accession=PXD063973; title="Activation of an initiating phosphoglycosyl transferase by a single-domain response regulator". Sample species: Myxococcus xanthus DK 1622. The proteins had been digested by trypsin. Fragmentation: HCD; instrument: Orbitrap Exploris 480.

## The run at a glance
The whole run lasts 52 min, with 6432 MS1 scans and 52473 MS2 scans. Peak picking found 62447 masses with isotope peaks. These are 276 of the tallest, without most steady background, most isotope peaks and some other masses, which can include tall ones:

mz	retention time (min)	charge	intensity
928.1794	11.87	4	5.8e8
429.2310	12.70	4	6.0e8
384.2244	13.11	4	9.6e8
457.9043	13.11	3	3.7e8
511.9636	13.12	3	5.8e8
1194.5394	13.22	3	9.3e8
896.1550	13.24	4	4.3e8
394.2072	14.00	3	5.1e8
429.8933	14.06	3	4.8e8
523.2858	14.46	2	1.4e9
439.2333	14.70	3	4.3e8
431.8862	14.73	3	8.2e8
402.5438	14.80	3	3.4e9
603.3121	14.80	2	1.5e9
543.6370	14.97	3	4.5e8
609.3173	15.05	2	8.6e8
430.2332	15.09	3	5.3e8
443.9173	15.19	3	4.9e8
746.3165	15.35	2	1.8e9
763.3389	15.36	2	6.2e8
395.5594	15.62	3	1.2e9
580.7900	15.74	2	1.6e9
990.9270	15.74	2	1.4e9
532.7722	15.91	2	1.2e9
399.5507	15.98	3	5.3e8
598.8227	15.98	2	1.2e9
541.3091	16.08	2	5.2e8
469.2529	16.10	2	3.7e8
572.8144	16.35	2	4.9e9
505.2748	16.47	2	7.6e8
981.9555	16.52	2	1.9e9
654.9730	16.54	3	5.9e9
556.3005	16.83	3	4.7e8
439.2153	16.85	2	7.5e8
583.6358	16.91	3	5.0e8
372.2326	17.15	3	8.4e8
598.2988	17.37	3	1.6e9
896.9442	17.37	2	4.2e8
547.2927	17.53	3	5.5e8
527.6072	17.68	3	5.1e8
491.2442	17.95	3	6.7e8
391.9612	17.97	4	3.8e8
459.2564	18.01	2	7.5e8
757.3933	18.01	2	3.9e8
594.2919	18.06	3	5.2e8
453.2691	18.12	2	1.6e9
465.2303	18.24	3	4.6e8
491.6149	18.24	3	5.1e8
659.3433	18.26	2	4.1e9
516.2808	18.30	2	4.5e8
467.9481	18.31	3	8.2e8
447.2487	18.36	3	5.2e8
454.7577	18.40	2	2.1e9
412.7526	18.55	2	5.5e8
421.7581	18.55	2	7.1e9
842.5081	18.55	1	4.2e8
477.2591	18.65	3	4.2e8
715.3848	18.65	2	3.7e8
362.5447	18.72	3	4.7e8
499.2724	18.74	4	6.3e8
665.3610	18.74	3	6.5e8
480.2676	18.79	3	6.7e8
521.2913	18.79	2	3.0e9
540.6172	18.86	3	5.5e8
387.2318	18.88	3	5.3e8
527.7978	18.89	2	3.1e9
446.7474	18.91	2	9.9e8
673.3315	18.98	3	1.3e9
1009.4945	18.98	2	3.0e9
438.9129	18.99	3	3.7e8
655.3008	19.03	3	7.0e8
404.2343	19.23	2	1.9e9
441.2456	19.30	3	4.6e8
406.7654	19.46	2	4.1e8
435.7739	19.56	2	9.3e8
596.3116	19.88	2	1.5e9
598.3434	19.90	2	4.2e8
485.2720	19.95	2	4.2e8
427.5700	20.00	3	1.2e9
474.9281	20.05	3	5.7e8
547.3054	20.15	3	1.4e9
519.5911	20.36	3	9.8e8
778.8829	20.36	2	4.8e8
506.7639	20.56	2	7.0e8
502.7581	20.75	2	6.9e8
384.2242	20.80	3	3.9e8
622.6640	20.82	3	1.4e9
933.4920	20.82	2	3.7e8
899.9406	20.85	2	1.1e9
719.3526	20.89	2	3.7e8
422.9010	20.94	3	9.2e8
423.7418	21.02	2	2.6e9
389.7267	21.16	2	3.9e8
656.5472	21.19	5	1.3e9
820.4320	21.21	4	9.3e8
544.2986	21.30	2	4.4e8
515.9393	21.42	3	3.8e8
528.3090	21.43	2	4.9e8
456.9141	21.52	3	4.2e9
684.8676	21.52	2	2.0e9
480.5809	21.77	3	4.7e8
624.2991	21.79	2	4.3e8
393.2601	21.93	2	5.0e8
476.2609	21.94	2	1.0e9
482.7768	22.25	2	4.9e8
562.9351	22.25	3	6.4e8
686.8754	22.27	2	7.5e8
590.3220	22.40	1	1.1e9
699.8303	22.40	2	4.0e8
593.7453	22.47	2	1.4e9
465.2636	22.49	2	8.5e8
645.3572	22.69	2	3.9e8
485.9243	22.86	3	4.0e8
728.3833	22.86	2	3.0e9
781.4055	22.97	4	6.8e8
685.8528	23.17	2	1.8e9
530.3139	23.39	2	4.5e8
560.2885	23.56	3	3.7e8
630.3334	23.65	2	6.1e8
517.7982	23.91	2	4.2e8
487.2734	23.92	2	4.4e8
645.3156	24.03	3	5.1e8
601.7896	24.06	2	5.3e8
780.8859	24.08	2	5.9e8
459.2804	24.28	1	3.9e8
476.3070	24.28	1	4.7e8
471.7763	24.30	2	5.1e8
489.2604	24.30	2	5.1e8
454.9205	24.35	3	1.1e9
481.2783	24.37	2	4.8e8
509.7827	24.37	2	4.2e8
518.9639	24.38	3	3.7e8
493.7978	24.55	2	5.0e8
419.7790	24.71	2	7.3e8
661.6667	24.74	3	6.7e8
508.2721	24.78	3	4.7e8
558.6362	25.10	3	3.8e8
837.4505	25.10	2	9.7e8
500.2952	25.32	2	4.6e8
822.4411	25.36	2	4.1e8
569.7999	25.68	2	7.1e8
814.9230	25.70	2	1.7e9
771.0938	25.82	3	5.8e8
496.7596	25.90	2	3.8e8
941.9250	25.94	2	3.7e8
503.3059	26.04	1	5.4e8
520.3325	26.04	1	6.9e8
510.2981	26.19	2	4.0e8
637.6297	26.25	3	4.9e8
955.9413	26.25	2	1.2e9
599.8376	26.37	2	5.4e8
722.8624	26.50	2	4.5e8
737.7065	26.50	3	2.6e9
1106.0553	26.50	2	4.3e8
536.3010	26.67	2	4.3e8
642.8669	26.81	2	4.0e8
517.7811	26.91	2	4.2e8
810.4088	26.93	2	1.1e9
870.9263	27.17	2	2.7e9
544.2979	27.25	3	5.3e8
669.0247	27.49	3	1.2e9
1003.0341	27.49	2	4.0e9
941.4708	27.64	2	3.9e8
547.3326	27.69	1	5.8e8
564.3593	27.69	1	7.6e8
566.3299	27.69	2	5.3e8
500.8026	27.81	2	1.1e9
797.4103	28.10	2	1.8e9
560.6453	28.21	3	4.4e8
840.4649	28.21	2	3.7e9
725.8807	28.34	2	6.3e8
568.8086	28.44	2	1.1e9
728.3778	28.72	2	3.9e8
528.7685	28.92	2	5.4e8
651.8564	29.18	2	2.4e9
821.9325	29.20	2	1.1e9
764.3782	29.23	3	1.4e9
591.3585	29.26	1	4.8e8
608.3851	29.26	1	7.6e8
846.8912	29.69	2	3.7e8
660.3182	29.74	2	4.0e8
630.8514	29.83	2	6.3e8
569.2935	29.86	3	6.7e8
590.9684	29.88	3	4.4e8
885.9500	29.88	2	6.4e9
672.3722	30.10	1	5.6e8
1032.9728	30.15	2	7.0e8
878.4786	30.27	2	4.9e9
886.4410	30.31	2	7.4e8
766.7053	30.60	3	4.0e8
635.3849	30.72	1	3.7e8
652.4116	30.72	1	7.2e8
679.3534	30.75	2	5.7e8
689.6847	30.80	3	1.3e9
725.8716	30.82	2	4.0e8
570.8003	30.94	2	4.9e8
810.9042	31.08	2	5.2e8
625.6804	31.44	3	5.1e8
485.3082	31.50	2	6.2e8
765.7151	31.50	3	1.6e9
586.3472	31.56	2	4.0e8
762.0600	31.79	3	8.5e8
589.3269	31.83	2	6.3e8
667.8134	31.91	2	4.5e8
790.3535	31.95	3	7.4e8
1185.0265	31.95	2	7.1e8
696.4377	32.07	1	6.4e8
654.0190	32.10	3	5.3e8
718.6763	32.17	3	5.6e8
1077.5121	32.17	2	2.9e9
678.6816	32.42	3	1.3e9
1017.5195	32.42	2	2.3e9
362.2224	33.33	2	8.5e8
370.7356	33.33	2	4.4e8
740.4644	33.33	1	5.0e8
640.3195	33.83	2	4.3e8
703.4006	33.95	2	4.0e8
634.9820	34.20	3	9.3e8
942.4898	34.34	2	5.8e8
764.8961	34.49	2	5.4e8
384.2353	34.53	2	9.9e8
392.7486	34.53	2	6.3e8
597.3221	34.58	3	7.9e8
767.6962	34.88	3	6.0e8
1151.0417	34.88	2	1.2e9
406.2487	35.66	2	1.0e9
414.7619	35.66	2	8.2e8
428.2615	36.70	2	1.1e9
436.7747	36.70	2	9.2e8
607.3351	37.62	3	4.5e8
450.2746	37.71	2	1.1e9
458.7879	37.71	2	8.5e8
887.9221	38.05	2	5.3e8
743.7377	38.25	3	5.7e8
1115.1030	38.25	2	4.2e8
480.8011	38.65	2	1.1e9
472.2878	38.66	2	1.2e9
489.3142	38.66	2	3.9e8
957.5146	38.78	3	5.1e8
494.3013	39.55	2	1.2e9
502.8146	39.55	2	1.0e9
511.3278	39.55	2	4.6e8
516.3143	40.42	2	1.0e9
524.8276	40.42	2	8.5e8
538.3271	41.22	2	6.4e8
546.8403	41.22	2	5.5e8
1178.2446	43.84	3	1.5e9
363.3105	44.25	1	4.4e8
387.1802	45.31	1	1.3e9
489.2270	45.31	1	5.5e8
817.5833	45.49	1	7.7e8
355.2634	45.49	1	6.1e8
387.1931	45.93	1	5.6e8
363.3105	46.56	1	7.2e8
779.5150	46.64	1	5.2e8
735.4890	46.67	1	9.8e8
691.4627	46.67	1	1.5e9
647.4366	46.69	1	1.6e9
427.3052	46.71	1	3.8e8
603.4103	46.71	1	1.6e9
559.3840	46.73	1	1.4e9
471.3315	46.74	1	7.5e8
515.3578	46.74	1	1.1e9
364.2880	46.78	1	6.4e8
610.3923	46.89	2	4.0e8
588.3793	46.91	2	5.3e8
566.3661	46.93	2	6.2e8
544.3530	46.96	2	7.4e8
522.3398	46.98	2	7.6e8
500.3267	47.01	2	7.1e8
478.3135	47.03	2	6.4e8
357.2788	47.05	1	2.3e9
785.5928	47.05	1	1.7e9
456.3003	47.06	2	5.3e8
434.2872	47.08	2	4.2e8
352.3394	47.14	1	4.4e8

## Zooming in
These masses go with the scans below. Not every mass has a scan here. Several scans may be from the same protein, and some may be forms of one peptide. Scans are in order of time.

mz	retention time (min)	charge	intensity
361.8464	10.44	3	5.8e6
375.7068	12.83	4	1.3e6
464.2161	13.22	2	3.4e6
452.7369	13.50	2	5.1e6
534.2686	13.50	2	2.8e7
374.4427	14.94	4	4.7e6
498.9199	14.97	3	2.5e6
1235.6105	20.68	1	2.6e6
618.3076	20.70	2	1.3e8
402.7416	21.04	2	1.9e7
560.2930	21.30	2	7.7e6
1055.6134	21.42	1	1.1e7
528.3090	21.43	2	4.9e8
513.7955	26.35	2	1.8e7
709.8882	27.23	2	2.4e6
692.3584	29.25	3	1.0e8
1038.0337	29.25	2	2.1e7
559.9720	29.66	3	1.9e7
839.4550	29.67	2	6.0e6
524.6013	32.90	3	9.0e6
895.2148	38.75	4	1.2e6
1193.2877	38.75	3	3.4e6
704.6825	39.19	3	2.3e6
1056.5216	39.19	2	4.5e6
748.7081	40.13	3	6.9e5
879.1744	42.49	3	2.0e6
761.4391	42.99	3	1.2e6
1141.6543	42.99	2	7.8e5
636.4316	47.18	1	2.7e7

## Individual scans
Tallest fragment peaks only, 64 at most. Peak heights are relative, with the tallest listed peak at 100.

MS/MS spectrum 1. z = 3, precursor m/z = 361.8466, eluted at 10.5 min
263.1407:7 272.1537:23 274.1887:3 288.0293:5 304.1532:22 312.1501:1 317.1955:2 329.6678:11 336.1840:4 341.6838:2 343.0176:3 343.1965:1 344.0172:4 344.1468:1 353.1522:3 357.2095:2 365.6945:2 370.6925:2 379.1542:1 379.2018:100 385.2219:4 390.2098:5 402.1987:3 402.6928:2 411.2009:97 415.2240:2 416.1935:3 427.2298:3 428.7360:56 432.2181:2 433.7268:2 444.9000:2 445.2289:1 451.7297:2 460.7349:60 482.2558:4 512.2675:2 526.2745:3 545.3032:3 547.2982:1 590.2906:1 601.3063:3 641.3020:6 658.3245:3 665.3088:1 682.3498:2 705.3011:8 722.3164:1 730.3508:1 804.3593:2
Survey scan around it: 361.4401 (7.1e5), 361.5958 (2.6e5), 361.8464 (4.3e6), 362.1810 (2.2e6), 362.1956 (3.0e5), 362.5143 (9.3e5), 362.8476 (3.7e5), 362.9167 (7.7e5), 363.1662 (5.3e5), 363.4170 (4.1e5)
Leading candidate: YVVDEM[Oxidation]RR (0.98)
From: Phosphoglucosamine mutase (glmM, Q1D498)
Annotated peaks: {"y4(2+)": 304.15, "y6(2+)": 411.20, "y7(2+)": 460.73, "b2": 263.14, "y4-CH4SO(2+)": 272.15, "y5-CH4SO": 658.32, "y5-NH3": 705.30, "y5-NH3(2+)": 353.15, "y6-CH4SO(2+)": 379.20, "y6-H2O(2+)": 402.20, "y7-CH4SO(2+)": 428.74, "y7-H2O(2+)": 451.73, "int VDE": 344.15}

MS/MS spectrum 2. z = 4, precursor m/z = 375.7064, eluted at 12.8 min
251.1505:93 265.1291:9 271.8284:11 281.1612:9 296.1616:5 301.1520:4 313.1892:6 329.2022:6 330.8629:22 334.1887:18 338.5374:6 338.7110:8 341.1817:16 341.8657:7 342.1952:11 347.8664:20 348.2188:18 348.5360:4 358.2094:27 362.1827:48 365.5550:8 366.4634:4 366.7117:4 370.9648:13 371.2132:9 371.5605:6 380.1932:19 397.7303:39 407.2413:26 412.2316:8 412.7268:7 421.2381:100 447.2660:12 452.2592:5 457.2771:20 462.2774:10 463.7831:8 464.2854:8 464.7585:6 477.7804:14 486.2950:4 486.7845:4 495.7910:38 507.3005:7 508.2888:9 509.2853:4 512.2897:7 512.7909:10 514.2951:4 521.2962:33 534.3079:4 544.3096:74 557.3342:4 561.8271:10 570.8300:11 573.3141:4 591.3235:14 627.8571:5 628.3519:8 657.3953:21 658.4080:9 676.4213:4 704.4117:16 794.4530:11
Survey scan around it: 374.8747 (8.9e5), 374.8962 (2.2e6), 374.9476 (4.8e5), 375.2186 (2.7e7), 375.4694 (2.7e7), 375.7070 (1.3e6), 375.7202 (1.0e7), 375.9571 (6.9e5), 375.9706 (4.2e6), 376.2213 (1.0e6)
Leading candidate: none found
Several fragments fit a peptide of similar m/z: HLEKPVHISVNPK, charge 4, m/z 375.22; its peaks: b2 251.15, y3 358.21, b3 380.19, y4 457.28, b4 508.29, y5 544.31, y6 657.40, b6 704.41, y7 794.45

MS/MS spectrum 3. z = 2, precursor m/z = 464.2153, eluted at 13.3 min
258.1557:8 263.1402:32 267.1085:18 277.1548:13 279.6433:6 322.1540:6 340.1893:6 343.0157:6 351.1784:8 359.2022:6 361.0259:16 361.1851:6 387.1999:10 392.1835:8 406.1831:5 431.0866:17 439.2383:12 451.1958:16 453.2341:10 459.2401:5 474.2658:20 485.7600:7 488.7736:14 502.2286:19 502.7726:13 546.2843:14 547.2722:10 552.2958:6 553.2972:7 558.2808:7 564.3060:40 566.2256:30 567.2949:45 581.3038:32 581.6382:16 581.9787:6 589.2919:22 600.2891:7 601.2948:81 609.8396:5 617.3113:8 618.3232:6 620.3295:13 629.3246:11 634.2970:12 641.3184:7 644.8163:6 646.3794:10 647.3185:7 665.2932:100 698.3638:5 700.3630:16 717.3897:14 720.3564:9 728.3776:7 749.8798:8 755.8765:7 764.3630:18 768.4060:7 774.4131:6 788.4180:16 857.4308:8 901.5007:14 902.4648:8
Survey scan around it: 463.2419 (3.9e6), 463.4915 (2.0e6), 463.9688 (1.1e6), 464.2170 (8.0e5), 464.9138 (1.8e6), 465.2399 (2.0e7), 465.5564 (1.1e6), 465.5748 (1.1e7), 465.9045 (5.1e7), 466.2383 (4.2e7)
Leading candidate: YVVDEM[Oxidation]R (0.99)
From: Phosphoglucosamine mutase (glmM, Q1D498)
Annotated peaks: {"y2": 322.15, "y3": 451.20, "y4": 566.23, "y5": 665.29, "y6": 764.36, "b2": 263.14, "y2-CH4SO": 258.16, "y3-CH4SO": 387.20, "y4-CH4SO": 502.23, "y5-CH4SO": 601.29, "y6-CH4SO": 700.36}

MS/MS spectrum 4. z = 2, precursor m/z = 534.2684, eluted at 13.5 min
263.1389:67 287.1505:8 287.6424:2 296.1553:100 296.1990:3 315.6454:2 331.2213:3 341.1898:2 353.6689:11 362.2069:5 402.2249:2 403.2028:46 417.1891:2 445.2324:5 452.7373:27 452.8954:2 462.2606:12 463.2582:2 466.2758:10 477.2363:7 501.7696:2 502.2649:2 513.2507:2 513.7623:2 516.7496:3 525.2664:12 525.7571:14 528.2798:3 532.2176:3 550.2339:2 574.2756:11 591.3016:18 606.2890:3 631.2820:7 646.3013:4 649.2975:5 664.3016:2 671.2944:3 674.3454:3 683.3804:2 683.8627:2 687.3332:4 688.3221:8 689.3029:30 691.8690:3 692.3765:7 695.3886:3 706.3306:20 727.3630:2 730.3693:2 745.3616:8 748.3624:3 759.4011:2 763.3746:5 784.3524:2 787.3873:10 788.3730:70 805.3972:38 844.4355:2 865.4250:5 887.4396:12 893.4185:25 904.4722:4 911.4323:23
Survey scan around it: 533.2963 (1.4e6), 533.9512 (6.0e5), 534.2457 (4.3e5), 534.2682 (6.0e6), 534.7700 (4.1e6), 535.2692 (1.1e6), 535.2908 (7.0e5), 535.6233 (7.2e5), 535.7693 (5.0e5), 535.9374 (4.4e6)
Relative to scan 1, this peptide measures about 16.00 Da lighter. The peaks in common include that scan's b2. Shifted by that mass, divided by the ion's charge: scan 1's y4(2+) to 296.16, y6(2+) to 403.20, y7(2+) to 452.74.
Leading candidate: YVVDEMRR (0.99)
From: Phosphoglucosamine mutase (glmM, Q1D498)
Annotated peaks: {"y2": 331.22, "y3": 462.26, "y4": 591.30, "y4(2+)": 296.16, "y5": 706.33, "y5(2+)": 353.67, "y6": 805.40, "y6(2+)": 403.20, "y7": 904.47, "y7(2+)": 452.74, "b2": 263.14, "b3": 362.21, "b4": 477.24, "b7": 893.42, "y3-NH3": 445.23, "y4-NH3": 574.28, "y4-H2O(2+)": 287.15, "y4-NH3(2+)": 287.64, "y5-H2O": 688.32, "y5-NH3": 689.30, "y6-H2O": 787.39, "y6-NH3": 788.37, "y7-NH3": 887.44, "a7": 865.43, "p-H2O(2+)": 525.27, "p-NH3(2+)": 525.76, "int EMR": 417.19, "int DEMR": 532.22}

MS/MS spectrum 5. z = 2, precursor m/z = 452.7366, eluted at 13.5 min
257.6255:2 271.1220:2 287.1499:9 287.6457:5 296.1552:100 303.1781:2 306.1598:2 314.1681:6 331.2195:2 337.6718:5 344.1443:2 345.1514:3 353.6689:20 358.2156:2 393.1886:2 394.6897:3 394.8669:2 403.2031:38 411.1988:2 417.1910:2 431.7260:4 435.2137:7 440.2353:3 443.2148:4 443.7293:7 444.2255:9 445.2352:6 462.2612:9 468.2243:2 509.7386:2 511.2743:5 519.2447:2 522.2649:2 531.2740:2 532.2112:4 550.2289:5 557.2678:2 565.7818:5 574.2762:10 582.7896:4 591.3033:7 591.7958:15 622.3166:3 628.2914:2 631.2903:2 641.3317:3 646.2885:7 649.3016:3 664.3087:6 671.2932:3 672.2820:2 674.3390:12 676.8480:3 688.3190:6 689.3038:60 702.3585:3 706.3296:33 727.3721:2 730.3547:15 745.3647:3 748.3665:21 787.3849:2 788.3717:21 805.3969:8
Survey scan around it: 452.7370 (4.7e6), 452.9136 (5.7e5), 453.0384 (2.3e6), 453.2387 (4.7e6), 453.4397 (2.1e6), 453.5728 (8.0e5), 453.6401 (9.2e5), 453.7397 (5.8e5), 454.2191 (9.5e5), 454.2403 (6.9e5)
Relative to scan 4, the neutral mass is about 163.06 Da lighter. The two peak together, so the shorter may have broken off the longer in the ion source. Recurring here: scan 4's y2, y3, y4, y4(2+), y5, y5(2+), y6 and y6(2+). Moved by the same mass: that scan's b4 to 314.17 (b3 here), b7 to 730.35 (b6 here).
Leading candidate: VVDEMRR (0.99)
From: Phosphoglucosamine mutase (glmM, Q1D498)
Annotated peaks: {"y2": 331.22, "y3": 462.26, "y4": 591.30, "y4(2+)": 296.16, "y5": 706.33, "y5(2+)": 353.67, "y6": 805.40, "y6(2+)": 403.20, "b3": 314.17, "b4": 443.21, "b6": 730.35, "y3-NH3": 445.24, "y4-NH3": 574.28, "y4-H2O(2+)": 287.15, "y4-NH3(2+)": 287.65, "y5-H2O": 688.32, "y5-NH3": 689.30, "y5-NH3(2+)": 345.15, "y6-H2O": 787.38, "y6-NH3": 788.37, "y6-NH3(2+)": 394.69, "a6": 702.36, "p-H2O(2+)": 443.73, "p-NH3(2+)": 444.23, "int VDE": 344.14, "int EMR": 417.19}

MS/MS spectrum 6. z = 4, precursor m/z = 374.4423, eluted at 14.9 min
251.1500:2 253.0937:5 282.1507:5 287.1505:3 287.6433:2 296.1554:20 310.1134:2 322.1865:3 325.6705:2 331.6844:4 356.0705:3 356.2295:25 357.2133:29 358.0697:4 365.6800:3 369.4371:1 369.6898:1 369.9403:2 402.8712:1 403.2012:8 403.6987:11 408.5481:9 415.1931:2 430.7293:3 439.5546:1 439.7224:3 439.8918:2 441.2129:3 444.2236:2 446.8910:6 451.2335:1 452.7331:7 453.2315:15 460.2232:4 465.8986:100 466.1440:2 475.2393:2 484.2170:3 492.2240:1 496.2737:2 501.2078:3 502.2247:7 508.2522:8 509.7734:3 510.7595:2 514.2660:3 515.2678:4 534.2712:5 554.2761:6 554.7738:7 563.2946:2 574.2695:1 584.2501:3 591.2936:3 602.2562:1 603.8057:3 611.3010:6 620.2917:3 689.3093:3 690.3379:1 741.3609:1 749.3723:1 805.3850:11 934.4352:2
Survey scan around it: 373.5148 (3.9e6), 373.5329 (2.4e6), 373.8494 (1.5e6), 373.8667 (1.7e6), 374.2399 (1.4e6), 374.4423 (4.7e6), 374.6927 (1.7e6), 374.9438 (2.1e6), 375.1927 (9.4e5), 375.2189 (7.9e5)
Compared with scan 4, the neutral mass is about 427.22 Da heavier. The peaks in common include that scan's y4(2+), y6 and y6(2+).
Leading candidate: VGDRYVVDEMRR (0.99)
From: Phosphoglucosamine mutase (glmM, Q1D498)
Annotated peaks: {"y4(2+)": 296.16, "y6": 805.39, "y6(2+)": 403.20, "y8(2+)": 534.27, "y9(3+)": 408.55, "y10(3+)": 446.89, "y11(3+)": 465.90, "b5": 591.29, "b8(2+)": 452.73, "y4-H2O(2+)": 287.15, "y4-NH3(2+)": 287.64, "y5-NH3": 689.31, "y9-NH3(2+)": 603.81, "b5-NH3": 574.27, "b8-NH3(2+)": 444.22, "b9-H2O(2+)": 508.25, "a5": 563.29, "p-H2O(4+)": 369.94, "int GDRY": 492.22}

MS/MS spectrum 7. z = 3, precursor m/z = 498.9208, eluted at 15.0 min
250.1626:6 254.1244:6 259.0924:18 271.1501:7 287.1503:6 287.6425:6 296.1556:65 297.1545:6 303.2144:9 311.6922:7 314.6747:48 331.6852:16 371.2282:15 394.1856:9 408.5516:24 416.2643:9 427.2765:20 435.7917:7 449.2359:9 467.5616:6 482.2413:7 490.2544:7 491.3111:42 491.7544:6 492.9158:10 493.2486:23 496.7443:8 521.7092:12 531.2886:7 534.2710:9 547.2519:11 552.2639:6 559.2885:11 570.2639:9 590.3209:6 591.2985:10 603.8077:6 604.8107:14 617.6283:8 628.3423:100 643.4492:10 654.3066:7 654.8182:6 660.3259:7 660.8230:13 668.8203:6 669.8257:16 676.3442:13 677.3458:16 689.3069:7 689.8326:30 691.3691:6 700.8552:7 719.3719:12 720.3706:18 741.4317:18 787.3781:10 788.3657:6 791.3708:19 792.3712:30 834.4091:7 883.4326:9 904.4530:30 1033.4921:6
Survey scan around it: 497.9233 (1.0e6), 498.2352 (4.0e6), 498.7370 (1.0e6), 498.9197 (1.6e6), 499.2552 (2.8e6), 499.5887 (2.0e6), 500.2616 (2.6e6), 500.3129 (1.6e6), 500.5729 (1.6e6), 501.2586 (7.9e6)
Same neutral mass as scan 6, in a different charge state and at about the same time. The peaks in common include that scan's b5, y4(2+), y8(2+) and y9(3+).
Leading candidate: VGDRYVVDEMRR (0.99)
From: Phosphoglucosamine mutase (glmM, Q1D498)
Annotated peaks: {"y4(2+)": 296.16, "y8(2+)": 534.27, "y9(3+)": 408.55, "y10(2+)": 669.83, "b5": 591.30, "b8": 904.45, "b9": 1033.49, "b11(2+)": 660.82, "y4-H2O(2+)": 287.15, "y4-NH3(2+)": 287.64, "y5-NH3": 689.31, "y6-H2O": 787.38, "y6-NH3": 788.37, "y9-NH3(2+)": 603.81, "y11-NH3(2+)": 689.83, "p-H2O(3+)": 492.92, "p-NH3(3+)": 493.25}

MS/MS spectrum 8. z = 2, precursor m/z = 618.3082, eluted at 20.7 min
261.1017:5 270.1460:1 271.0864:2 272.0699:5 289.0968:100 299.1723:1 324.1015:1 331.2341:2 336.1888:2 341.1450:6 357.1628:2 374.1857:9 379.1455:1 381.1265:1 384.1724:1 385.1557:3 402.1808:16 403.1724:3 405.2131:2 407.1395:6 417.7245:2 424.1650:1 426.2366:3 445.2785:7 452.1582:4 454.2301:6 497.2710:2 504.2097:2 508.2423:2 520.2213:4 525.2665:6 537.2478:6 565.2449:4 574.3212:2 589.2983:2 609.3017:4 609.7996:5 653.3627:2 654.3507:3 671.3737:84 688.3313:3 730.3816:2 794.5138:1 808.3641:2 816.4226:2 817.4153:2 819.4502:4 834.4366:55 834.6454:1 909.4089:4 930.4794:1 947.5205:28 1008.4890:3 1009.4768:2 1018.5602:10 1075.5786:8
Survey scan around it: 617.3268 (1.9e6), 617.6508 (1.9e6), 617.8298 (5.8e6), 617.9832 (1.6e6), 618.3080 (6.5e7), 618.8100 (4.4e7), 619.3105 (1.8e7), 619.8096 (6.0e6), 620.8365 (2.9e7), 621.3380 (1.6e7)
Leading candidate: C[Carbamidomethyl]GALYPENLAK (0.99)
From: Phosphoglucosamine mutase (glmM, Q1D498)
Annotated peaks: {"y3": 331.23, "y4": 445.28, "y5": 574.32, "y6": 671.37, "y6(2+)": 336.19, "y7": 834.44, "y7(2+)": 417.72, "y8": 947.52, "y9": 1018.56, "y10": 1075.58, "b3": 289.10, "b4": 402.18, "b5": 565.24, "y6-H2O": 653.36, "y6-NH3": 654.35, "y7-H2O": 816.42, "y7-NH3": 817.42, "b3-H2O": 271.09, "b4-H2O": 384.17, "a3": 261.10, "a4": 374.19, "a5": 537.25, "p-H2O(2+)": 609.30, "p-NH3(2+)": 609.80, "int NLA": 299.17, "int PEN": 341.15, "int GALY": 405.21, "int PENL": 454.23, "int YPEN": 504.21, "int PENLA": 525.27}

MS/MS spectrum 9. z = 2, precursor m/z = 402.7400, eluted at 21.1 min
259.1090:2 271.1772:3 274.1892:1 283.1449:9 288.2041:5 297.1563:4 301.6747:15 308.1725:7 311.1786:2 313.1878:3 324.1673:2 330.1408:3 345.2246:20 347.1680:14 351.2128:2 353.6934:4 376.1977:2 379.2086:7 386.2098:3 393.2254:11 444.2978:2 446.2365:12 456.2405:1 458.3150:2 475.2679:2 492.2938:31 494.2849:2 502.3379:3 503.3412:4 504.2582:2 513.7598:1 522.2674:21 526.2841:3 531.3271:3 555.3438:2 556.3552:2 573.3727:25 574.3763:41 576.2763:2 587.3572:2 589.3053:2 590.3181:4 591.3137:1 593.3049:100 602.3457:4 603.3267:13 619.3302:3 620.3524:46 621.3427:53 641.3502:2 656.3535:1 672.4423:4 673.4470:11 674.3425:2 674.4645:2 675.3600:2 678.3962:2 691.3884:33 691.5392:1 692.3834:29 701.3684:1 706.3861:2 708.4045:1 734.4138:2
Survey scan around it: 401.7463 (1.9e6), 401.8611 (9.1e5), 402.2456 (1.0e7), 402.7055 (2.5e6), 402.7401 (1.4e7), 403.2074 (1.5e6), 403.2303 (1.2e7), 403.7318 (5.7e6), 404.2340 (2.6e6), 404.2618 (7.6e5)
Leading candidate: LAQFGLR (0.99)
From: Uncharacterized protein (MXAN_5324, Q1D1J9)
Annotated peaks: {"y2": 288.20, "y3": 345.22, "y4": 492.29, "y5": 620.35, "y6": 691.39, "b3": 313.19, "y2-NH3": 271.18, "y4-NH3": 475.27, "y5-NH3": 603.33}

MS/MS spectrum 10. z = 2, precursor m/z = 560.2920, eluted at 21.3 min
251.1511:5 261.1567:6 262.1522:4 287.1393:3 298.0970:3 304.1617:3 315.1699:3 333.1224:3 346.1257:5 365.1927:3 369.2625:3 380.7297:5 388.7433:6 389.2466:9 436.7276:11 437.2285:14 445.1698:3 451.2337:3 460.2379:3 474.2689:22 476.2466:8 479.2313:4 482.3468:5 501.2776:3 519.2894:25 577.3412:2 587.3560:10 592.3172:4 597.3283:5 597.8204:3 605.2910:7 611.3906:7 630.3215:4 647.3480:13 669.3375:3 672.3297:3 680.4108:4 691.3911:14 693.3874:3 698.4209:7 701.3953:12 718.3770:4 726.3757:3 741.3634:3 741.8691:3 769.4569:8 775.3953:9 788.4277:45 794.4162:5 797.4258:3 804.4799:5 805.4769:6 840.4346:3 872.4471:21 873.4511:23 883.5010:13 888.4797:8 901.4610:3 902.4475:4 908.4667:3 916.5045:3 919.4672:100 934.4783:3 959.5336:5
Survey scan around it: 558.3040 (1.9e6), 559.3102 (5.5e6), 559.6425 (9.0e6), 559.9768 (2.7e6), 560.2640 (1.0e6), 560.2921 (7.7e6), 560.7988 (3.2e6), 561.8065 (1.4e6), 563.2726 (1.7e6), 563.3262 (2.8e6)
Leading candidate: TVMSNIGLER (0.99)
From: Phosphoglucosamine mutase (glmM, Q1D498)
Annotated peaks: {"y2": 304.16, "y4": 474.27, "y5": 587.36, "y6": 701.40, "y7": 788.43, "y8": 919.47, "y8(2+)": 460.24, "y2-NH3": 287.14, "y8-H2O": 901.46, "y8-NH3": 902.45, "y8-H2O(2+)": 451.23, "int MSN": 333.12}

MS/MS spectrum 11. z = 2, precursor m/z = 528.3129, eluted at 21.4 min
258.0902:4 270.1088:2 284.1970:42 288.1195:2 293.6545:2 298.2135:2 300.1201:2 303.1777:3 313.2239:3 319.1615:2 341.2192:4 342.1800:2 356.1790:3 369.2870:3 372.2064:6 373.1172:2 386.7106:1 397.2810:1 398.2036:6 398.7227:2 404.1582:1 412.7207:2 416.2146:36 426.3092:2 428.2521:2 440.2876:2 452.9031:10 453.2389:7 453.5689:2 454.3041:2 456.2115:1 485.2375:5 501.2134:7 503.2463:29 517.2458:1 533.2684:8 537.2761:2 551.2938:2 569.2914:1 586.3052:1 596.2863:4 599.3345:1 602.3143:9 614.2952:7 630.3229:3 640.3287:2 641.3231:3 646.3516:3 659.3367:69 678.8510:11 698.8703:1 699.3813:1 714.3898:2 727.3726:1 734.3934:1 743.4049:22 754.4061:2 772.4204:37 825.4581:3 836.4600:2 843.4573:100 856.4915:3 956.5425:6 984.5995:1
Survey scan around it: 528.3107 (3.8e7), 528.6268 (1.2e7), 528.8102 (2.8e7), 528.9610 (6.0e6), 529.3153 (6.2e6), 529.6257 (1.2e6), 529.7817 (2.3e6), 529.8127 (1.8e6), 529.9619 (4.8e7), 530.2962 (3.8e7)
Leading candidate: VIALGVSPDGK (0.90)
From: Phosphoglucosamine mutase (glmM, Q1D498)
Annotated peaks: {"y3": 319.16, "y4": 416.21, "y5": 503.25, "y6": 602.31, "y7": 659.34, "y8": 772.42, "y8(2+)": 386.71, "y9": 843.46, "y10": 956.54, "b3": 284.20, "b4": 397.28, "b5": 454.30, "y4-H2O": 398.20, "y5-H2O": 485.24, "y7-H2O": 641.32, "y8-H2O": 754.41, "a4": 369.29, "a5": 426.31, "int PDG": 270.11, "int IAL": 298.21, "int SPD": 300.12, "int ALGV": 341.22}

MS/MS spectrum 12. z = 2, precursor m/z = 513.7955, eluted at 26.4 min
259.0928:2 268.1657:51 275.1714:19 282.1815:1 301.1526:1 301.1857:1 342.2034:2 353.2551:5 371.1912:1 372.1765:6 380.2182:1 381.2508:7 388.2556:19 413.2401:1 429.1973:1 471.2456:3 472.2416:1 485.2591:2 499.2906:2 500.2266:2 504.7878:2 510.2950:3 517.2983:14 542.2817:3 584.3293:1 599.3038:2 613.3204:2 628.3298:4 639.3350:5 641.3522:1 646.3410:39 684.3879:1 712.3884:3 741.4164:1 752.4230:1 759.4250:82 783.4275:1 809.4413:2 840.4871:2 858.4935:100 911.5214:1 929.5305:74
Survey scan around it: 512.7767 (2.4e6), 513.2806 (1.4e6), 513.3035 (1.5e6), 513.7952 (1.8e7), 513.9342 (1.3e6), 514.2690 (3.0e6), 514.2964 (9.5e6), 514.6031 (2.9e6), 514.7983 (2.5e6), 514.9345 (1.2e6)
Leading candidate: PAVLEELGAK (0.99)
From: Phosphoglucosamine mutase (glmM, Q1D498)
Annotated peaks: {"y3": 275.17, "y4": 388.26, "y5": 517.30, "y6": 646.34, "y7": 759.43, "y7(2+)": 380.22, "y8": 858.49, "y9": 929.53, "b3": 268.17, "b4": 381.25, "b5": 510.30, "b6": 639.34, "b7": 752.42, "b8": 809.44, "y5-H2O": 499.29, "y6-H2O": 628.33, "y7-H2O": 741.42, "y8-H2O": 840.49, "y9-H2O": 911.52, "a4": 353.26, "p-H2O(2+)": 504.79, "int EE": 259.09, "int VLE": 342.20, "int ELGA": 371.19, "int LEE": 372.18, "int AVLE": 413.24, "int EELG": 429.20, "int VLEE": 471.25, "int LEEL": 485.26}

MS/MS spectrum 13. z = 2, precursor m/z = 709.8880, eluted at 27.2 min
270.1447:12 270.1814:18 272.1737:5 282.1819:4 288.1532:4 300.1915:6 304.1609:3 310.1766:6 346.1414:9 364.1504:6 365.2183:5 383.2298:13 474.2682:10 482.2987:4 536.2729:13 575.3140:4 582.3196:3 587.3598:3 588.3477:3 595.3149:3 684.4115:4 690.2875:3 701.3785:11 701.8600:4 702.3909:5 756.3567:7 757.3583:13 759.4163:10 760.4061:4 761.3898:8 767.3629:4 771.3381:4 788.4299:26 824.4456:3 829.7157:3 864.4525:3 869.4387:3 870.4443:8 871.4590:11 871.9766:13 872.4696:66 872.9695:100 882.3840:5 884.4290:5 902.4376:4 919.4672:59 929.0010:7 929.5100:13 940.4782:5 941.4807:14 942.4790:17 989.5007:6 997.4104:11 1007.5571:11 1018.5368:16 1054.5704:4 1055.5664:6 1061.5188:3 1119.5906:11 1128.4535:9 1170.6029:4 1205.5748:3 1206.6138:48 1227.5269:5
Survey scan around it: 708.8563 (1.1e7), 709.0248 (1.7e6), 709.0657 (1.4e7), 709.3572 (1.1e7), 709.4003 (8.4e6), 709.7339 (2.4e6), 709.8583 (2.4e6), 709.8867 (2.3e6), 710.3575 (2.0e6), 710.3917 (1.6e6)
Relative to scan 10, this peptide measures about 299.19 Da heavier. Recurring here: that scan's y2, y4, y5, y7 and y8.
Leading candidate: LVSTVMSNIGLER (0.99)
From: Phosphoglucosamine mutase (glmM, Q1D498)
Annotated peaks: {"y2": 304.16, "y4": 474.27, "y5": 587.36, "y7": 788.43, "y8": 919.47, "y9": 1018.54, "y10": 1119.59, "y11": 1206.61, "b3": 300.19, "y8-NH3": 902.44, "b3-H2O": 282.18, "b4-H2O": 383.23, "b5-H2O": 482.30, "p-NH3(2+)": 701.38, "int VST-H2O": 270.14, "int VST": 288.15}

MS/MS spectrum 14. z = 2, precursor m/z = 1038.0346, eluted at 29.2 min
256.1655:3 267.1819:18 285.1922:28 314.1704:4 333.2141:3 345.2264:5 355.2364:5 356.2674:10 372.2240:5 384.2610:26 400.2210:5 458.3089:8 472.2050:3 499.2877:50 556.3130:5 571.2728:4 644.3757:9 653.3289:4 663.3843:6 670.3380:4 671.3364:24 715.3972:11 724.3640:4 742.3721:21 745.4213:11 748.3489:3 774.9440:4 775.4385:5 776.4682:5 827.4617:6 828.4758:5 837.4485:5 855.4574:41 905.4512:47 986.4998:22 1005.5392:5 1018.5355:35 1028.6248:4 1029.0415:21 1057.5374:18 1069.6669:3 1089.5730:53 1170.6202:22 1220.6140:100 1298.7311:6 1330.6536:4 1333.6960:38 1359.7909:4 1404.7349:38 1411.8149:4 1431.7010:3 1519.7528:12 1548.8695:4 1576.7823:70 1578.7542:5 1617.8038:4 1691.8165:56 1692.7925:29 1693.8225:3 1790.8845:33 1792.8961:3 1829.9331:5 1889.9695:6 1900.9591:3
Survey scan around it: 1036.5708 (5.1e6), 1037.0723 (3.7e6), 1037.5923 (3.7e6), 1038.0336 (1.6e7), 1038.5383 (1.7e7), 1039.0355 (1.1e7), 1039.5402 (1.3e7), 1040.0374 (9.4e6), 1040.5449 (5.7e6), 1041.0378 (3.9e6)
Leading candidate: GKVVDGDAIMAIC[Carbamidomethyl]TGELVAR (0.99)
From: Phosphoglucosamine mutase (glmM, Q1D498)
Annotated peaks: {"y3": 345.23, "y4": 458.31, "y6": 644.38, "y7": 745.42, "y8": 905.45, "y9": 1018.54, "y10": 1089.57, "y11": 1220.61, "y12": 1333.70, "y13": 1404.73, "y14": 1519.75, "y15": 1576.78, "y16": 1691.82, "y17": 1790.88, "b3": 285.19, "b4": 384.26, "b5": 499.29, "b6": 556.31, "b7": 671.34, "b8": 742.37, "b9": 855.46, "b10": 986.50, "b11": 1057.54, "b12": 1170.62, "b13": 1330.65, "b14": 1431.70, "b19": 1900.96, "b3-H2O": 267.18, "b7-H2O": 653.33, "b8-H2O": 724.36, "b9-H2O": 837.45, "a4": 356.27, "a9": 827.46}
Probable co-eluting peptide: IAEVLHINDLKLPEGVSVK, charge 2, m/z 1037.60; its peaks: b3 314.17, y3 333.21, b6 663.38, y7 715.40, b7 776.47, b9 1005.54, y10 1069.67, y12 1298.73, y13 1411.81, y14 1548.87

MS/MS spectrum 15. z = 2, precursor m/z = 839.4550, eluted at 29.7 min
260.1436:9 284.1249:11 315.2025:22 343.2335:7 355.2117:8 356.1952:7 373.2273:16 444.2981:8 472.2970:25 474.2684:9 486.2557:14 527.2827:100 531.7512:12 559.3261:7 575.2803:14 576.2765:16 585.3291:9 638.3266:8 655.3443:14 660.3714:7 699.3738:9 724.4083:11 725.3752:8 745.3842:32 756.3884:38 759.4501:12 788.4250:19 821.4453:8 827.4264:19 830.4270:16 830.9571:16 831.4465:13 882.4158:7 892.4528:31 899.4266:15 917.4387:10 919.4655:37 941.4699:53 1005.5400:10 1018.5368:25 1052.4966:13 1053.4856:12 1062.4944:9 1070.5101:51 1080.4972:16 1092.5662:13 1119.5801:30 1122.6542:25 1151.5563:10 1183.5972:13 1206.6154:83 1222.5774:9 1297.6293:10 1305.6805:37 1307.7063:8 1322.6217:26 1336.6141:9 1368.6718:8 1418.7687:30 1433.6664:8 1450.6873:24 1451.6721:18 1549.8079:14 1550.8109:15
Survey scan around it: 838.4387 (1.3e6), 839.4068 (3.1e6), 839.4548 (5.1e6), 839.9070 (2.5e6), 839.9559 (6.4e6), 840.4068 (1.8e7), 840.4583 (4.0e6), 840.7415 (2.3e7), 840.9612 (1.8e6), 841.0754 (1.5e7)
Against scan 13, the neutral mass is about 259.13 Da heavier. Shared peaks include that scan's y4, y7, y8, y9, y10 and y11. Shifted by that mass: that scan's b3 to 559.33 (b5 here).
Leading candidate: KMLVSTVMSNIGLER (0.99)
From: Phosphoglucosamine mutase (glmM, Q1D498)
Annotated peaks: {"y4": 474.27, "y7": 788.43, "y8": 919.47, "y9": 1018.54, "y10": 1119.58, "y11": 1206.62, "y12": 1305.68, "y13": 1418.77, "y14": 1549.81, "b2": 260.14, "b3": 373.23, "b4": 472.30, "b5": 559.33, "b6": 660.37, "b7": 759.45, "b3-H2O": 355.21, "b3-NH3": 356.20, "a4": 444.30, "y14+i": 1550.81}
Probable co-eluting peptide: VTGLDVNMSYAANLENATQPDAPK, charge 3, m/z 840.41; its peaks: y3 315.20, b5 486.26, y5 527.28, y6 655.34, y7 756.39, y8 827.43, b9 917.44, y9 941.47, y10 1070.51, b10 1080.50, y11 1183.60, b12 1222.58, b13 1336.61, y13 1368.67

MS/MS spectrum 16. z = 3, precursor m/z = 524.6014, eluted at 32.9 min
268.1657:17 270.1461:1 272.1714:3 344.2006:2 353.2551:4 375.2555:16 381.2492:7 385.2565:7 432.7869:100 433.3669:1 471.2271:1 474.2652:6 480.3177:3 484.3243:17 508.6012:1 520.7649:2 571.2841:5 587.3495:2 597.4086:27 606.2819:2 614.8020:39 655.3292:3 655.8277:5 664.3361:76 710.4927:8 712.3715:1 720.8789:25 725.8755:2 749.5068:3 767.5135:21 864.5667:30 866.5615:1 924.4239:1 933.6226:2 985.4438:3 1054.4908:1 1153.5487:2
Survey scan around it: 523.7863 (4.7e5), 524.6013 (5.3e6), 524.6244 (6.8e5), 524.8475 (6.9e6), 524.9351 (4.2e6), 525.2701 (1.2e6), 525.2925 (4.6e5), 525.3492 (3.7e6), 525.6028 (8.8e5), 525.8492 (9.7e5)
Leading candidate: unidentified

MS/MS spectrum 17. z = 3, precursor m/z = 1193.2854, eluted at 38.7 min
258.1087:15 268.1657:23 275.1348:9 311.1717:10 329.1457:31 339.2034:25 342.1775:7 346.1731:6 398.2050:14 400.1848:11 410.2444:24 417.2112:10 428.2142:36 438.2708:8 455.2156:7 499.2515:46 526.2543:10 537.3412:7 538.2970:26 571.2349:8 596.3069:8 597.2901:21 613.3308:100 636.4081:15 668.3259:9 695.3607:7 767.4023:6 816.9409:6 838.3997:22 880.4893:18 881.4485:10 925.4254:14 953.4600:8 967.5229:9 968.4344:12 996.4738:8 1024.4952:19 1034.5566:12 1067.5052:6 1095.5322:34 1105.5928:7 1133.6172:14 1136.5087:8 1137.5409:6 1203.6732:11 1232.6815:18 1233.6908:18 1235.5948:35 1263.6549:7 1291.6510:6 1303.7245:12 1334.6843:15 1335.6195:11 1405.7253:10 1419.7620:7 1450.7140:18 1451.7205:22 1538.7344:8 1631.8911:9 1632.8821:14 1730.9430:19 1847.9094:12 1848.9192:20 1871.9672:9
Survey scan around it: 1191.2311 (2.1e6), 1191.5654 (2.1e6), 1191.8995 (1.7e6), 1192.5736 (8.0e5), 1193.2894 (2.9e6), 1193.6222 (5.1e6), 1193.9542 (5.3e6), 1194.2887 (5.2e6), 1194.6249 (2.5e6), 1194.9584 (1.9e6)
Leading candidate: DAAAVAPVEEAAPVLQVVPAAASPEAGESPAVPVAAAQG (0.99)
From: Uncharacterized protein (MXAN_5324, Q1D1J9)
Annotated peaks: {"y3": 275.13, "y4": 346.17, "y5": 417.21, "y7": 613.33, "y10": 880.49, "y11": 967.52, "y16": 1450.71, "y21": 1847.91, "b3": 258.11, "b4": 329.15, "b5": 428.21, "b6": 499.25, "b7": 596.31, "b10": 953.46, "b11": 1024.50, "b12": 1095.53, "b14": 1291.65, "b18": 1730.94, "y5-NH3": 400.18, "a14": 1263.65, "int VAP": 268.17, "int PAAA": 311.17, "int AVAP": 339.20, "int AAAQ": 342.18, "int PAAAS": 398.21, "int PVLQ": 438.27, "int PVEE": 455.22, "int PVEEA": 526.25, "int PVLQV": 537.34, "int PVAAAQ": 538.30, "int PEAGES": 571.23, "int PVEEAA": 597.29, "int PVLQVV": 636.41, "y16+i": 1451.72, "y21+i": 1848.92}

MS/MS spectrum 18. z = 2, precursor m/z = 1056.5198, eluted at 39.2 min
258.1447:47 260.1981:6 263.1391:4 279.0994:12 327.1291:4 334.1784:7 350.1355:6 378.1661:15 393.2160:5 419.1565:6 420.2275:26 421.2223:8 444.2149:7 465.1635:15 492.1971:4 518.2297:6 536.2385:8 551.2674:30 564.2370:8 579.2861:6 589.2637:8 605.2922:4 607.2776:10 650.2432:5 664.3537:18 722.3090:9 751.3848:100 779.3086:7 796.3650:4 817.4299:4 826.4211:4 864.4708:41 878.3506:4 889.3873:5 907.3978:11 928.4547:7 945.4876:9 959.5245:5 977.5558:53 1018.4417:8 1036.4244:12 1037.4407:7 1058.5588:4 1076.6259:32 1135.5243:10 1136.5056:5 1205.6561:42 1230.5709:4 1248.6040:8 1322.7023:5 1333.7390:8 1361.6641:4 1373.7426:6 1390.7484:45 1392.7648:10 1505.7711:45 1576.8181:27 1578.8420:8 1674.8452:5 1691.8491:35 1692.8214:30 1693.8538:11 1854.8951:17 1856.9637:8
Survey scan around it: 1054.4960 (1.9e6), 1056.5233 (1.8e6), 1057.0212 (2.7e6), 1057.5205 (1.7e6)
Leading candidate: SAVYDADGQEVLISLMC[Carbamidomethyl]IK (0.99)
From: Uncharacterized protein (MXAN_5324, Q1D1J9)
Annotated peaks: {"y2": 260.20, "y3": 420.23, "y4": 551.27, "y5": 664.35, "y6": 751.38, "y7": 864.47, "y8": 977.56, "y9": 1076.63, "y10": 1205.66, "y11": 1333.74, "y12": 1390.75, "y13": 1505.77, "y14": 1576.82, "y15": 1691.85, "y16": 1854.90, "b3": 258.14, "b5": 536.24, "b6": 607.28, "b7": 722.31, "b8": 779.31, "b10": 1036.42, "b13": 1361.66, "b16": 1692.82, "y12-NH3": 1373.74, "b5-H2O": 518.23, "b6-H2O": 589.26, "b12-H2O": 1230.57, "int VY": 263.14, "int YD": 279.10, "int AVY": 334.18, "int YDA": 350.14, "int VYD": 378.17, "int YDAD": 465.16, "int SLMC[Carbamidomethyl]": 492.20}

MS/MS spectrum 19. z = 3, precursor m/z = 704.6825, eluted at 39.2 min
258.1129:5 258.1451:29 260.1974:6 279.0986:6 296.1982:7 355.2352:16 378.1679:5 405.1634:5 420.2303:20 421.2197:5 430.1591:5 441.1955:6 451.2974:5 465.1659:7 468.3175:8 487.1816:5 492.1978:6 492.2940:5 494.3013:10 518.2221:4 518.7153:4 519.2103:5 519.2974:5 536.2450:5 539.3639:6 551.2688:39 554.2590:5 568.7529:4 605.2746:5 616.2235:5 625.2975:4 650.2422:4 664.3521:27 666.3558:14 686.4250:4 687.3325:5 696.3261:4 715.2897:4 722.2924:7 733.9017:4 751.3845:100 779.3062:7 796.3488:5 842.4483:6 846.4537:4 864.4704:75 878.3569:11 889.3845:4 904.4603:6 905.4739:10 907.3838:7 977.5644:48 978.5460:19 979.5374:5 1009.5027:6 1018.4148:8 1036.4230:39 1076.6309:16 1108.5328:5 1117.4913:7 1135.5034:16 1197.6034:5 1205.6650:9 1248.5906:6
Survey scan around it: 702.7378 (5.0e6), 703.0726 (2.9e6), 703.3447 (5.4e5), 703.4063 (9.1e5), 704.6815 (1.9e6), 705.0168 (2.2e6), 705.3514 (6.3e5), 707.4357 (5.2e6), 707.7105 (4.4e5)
Same neutral mass as scan 18, at another charge and at about the same time. The peaks in common include scan 18's y3, y4, y5, y6, y7, y8, y9 and y10.
Leading candidate: SAVYDADGQEVLISLMC[Carbamidomethyl]IK (0.99)
From: Uncharacterized protein (MXAN_5324, Q1D1J9)
Annotated peaks: {"y2": 260.20, "y3": 420.23, "y4": 551.27, "y5": 664.35, "y6": 751.38, "y7": 864.47, "y8": 977.56, "y9": 1076.63, "y10": 1205.67, "b3": 258.15, "b5": 536.25, "b7": 722.29, "b9": 907.38, "b10": 1036.42, "b11": 1135.50, "b12": 1248.59, "y7-H2O": 846.45, "b5-H2O": 518.22, "b9-H2O": 889.38, "b10-H2O": 1018.41, "b11-H2O": 1117.49, "int YD": 279.10, "int VYD": 378.17, "int LMC[Carbamidomethyl]": 405.16, "int DGQE": 430.16, "int YDAD": 465.17, "int SLMC[Carbamidomethyl]": 492.20}

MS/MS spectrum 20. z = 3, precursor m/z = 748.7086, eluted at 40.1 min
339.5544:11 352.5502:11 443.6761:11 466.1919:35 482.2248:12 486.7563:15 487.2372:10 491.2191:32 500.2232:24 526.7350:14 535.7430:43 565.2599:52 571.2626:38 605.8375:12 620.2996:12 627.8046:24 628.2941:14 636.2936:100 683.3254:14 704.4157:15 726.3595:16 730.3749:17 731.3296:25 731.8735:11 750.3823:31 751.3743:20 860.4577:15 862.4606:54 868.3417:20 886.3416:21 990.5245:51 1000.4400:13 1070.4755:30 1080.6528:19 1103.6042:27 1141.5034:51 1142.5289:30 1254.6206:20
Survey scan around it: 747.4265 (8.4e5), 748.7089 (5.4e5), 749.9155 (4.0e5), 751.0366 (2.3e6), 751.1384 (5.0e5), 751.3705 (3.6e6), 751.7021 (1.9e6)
Leading candidate: DHTTTGDGTLAALQLLAVMC[Carbamidomethyl]R (0.90)
From: Phosphoglucosamine mutase (glmM, Q1D498)
Annotated peaks: {"y3": 466.19, "y4": 565.26, "y5": 636.29, "y7": 862.46, "y8": 990.52, "y9": 1103.60, "b9": 886.34, "b9(2+)": 443.68, "b10(2+)": 500.22, "b11": 1070.48, "b11(2+)": 535.74, "b12": 1141.50, "b12(2+)": 571.26, "b13": 1254.62, "b13(2+)": 627.80, "b9-H2O": 868.34, "b10-H2O(2+)": 491.22, "b11-H2O(2+)": 526.74, "b14-NH3(2+)": 683.33}

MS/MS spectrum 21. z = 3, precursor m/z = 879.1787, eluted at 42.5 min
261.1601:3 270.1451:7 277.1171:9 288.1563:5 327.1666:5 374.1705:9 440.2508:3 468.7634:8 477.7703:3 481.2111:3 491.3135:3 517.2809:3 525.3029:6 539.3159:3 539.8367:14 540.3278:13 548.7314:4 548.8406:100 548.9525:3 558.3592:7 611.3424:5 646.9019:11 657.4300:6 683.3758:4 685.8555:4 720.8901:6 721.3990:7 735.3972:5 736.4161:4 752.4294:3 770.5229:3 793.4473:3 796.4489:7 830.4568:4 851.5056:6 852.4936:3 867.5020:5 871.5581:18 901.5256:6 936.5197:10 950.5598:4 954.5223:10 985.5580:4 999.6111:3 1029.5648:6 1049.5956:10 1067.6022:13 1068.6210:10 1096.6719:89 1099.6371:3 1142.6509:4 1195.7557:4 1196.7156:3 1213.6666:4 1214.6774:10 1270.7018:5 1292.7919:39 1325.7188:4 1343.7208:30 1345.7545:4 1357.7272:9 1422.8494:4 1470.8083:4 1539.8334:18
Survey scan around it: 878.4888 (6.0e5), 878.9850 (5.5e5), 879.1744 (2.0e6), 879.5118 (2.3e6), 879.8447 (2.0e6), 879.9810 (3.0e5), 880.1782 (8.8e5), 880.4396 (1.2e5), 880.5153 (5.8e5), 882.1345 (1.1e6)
Leading candidate: AGKPLSELASIFEPVPQTLVNVVVK (0.90)
From: Phosphoglucosamine mutase (glmM, Q1D498)
Annotated peaks: {"y5": 558.36, "y6": 657.43, "y7": 770.52, "y8": 871.56, "y9": 999.61, "y10": 1096.67, "y10(2+)": 548.84, "y11": 1195.76, "y12": 1292.79, "y12(2+)": 646.90, "b7": 683.38, "b8": 796.45, "b9": 867.50, "b10": 954.52, "b10(2+)": 477.77, "b11": 1067.60, "b12": 1214.68, "b13": 1343.72, "b14(2+)": 720.89, "b15": 1539.83, "y9-H2O(2+)": 491.31, "y10-H2O(2+)": 539.84, "y10-NH3(2+)": 540.33, "b10-H2O": 936.52, "b10-H2O(2+)": 468.76, "b11-H2O": 1049.60, "b11-H2O(2+)": 525.30, "b13-H2O": 1325.72, "int IF": 261.16, "int FE": 277.12, "int PQT": 327.17, "int FEP": 374.17, "int PQTL": 440.25, "int PQTLV": 539.32, "int PLSELA": 611.34}
Probable co-eluting peptide: STVLSGDIDALESLLPK, charge 2, m/z 879.47; its peaks: b3 288.16, y9 985.56, y11 1213.67, y13 1357.73, y14 1470.81

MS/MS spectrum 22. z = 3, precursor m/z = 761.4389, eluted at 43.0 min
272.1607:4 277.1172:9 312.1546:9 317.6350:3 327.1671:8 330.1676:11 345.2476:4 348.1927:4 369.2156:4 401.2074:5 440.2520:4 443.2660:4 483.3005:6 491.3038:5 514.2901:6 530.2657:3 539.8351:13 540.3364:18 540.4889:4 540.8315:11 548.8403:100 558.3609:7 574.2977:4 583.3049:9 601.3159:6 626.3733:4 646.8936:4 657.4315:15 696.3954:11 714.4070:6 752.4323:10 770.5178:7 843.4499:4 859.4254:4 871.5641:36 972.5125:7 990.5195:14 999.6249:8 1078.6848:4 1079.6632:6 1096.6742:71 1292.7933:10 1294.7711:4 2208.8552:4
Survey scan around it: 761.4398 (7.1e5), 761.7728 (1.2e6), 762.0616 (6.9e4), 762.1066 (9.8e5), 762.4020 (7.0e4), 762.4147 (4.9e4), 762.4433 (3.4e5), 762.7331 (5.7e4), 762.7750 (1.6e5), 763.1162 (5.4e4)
Against scan 21, this peptide measures about 353.22 Da lighter. Shared peaks include scan 21's y6, y7, y8, y9, y10, y10(2+), y12 and y12(2+). Moved by the same mass: scan 21's b9 to 514.29 (b5 here), b10 to 601.32 (b6 here), b13 to 990.52 (b9 here).
Leading candidate: LSELASIFEPVPQTLVNVVVK (0.98)
From: Phosphoglucosamine mutase (glmM, Q1D498)
Annotated peaks: {"y3": 345.25, "y5": 558.36, "y6": 657.43, "y7": 770.52, "y8": 871.56, "y9": 999.62, "y10": 1096.67, "y10(2+)": 548.84, "y12": 1292.79, "y12(2+)": 646.89, "b3": 330.17, "b5": 514.29, "b6": 601.32, "b7": 714.41, "b9": 990.52, "y9-H2O(2+)": 491.30, "y10-NH3": 1079.66, "y10-H2O(2+)": 539.84, "y10-NH3(2+)": 540.34, "b3-H2O": 312.15, "b6-H2O": 583.30, "b7-H2O": 696.40, "b9-H2O": 972.51, "int LAS": 272.16, "int FE": 277.12, "int PQT": 327.17, "int SIF": 348.19, "int SELA": 401.21, "int PQTL": 440.25}

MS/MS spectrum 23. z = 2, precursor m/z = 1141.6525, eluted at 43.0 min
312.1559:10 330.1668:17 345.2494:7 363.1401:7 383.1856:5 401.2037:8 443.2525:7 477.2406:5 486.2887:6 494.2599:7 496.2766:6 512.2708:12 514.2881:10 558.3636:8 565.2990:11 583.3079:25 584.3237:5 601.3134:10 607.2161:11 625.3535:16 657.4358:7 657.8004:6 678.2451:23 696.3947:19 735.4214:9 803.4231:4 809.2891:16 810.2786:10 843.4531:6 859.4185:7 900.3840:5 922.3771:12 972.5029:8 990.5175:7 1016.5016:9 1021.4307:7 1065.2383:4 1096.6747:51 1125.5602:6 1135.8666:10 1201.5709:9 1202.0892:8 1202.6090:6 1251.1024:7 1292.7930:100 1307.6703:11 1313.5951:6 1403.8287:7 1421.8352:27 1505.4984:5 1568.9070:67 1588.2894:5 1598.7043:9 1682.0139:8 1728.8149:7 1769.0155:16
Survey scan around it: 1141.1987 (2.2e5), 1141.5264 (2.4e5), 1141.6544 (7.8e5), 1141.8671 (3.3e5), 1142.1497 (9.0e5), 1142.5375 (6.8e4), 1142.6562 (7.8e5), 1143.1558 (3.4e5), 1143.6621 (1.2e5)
The same neutral mass as scan 22, at another charge and at about the same time. Recurring here: that scan's b5, b6, b9, y3, y5, y6, y10 and y12.
Leading candidate: LSELASIFEPVPQTLVNVVVK (0.99)
From: Phosphoglucosamine mutase (glmM, Q1D498)
Annotated peaks: {"y3": 345.25, "y5": 558.36, "y6": 657.44, "y10": 1096.67, "y12": 1292.79, "y13": 1421.84, "y14": 1568.91, "y15": 1682.01, "y16": 1769.02, "b3": 330.17, "b4": 443.25, "b5": 514.29, "b6": 601.31, "b9": 990.52, "y13-H2O": 1403.83, "b3-H2O": 312.16, "b5-H2O": 496.28, "b6-H2O": 583.31, "b7-H2O": 696.39, "b8-H2O": 843.45, "b9-H2O": 972.50, "int SELA": 401.20}

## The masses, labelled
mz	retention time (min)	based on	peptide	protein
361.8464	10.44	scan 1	YVVDEM[Oxidation]RR	glmM
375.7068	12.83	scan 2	not assigned	-
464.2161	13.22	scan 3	YVVDEM[Oxidation]R	glmM
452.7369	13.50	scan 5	VVDEMRR	glmM
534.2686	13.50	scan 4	YVVDEMRR	glmM
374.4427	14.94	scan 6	VGDRYVVDEMRR	glmM
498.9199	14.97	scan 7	VGDRYVVDEMRR	glmM
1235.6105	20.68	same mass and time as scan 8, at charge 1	C[Carbamidomethyl]GALYPENLAK	glmM
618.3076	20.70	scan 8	C[Carbamidomethyl]GALYPENLAK	glmM
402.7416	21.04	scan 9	LAQFGLR	Uncharacterized protein (Q1D1J9)
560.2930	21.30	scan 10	TVMSNIGLER	glmM
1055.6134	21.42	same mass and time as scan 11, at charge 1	VIALGVSPDGK	glmM
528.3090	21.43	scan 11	VIALGVSPDGK	glmM
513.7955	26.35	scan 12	PAVLEELGAK	glmM
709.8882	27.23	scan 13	LVSTVMSNIGLER	glmM
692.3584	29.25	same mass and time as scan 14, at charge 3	GKVVDGDAIMAIC[Carbamidomethyl]TGELVAR	glmM
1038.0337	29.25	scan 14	GKVVDGDAIMAIC[Carbamidomethyl]TGELVAR	glmM
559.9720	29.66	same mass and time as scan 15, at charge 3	KMLVSTVMSNIGLER	glmM
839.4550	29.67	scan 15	KMLVSTVMSNIGLER	glmM
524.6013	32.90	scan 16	not assigned	-
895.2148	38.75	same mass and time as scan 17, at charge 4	DAAAVAPVEEAAPVLQVVPAAASPEAGESPAVPVAAAQG	Uncharacterized protein (Q1D1J9)
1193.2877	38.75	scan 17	DAAAVAPVEEAAPVLQVVPAAASPEAGESPAVPVAAAQG	Uncharacterized protein (Q1D1J9)
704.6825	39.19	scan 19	SAVYDADGQEVLISLMC[Carbamidomethyl]IK	Uncharacterized protein (Q1D1J9)
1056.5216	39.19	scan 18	SAVYDADGQEVLISLMC[Carbamidomethyl]IK	Uncharacterized protein (Q1D1J9)
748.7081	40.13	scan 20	DHTTTGDGTLAALQLLAVMC[Carbamidomethyl]R	glmM
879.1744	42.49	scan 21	AGKPLSELASIFEPVPQTLVNVVVK	glmM
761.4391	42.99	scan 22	LSELASIFEPVPQTLVNVVVK	glmM
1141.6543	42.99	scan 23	LSELASIFEPVPQTLVNVVVK	glmM
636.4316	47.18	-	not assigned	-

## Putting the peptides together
- Scans 1, 3, 4, 5, 6, 7, 8, 10, 11, 12, 13, 14, 15, 20, 21, 22 and 23: 14 peptides of Phosphoglucosamine mutase (glmM, Q1D498). These scans cover residues 201-221, 227-237, 264-283, 289-303, 317-328 and 345-390 of its 458 residues.
- Scans 9, 17, 18 and 19: 3 peptides of Uncharacterized protein (MXAN_5324, Q1D1J9). These scans cover residues 33-51, 58-64 and 94-132 of its 132 residues.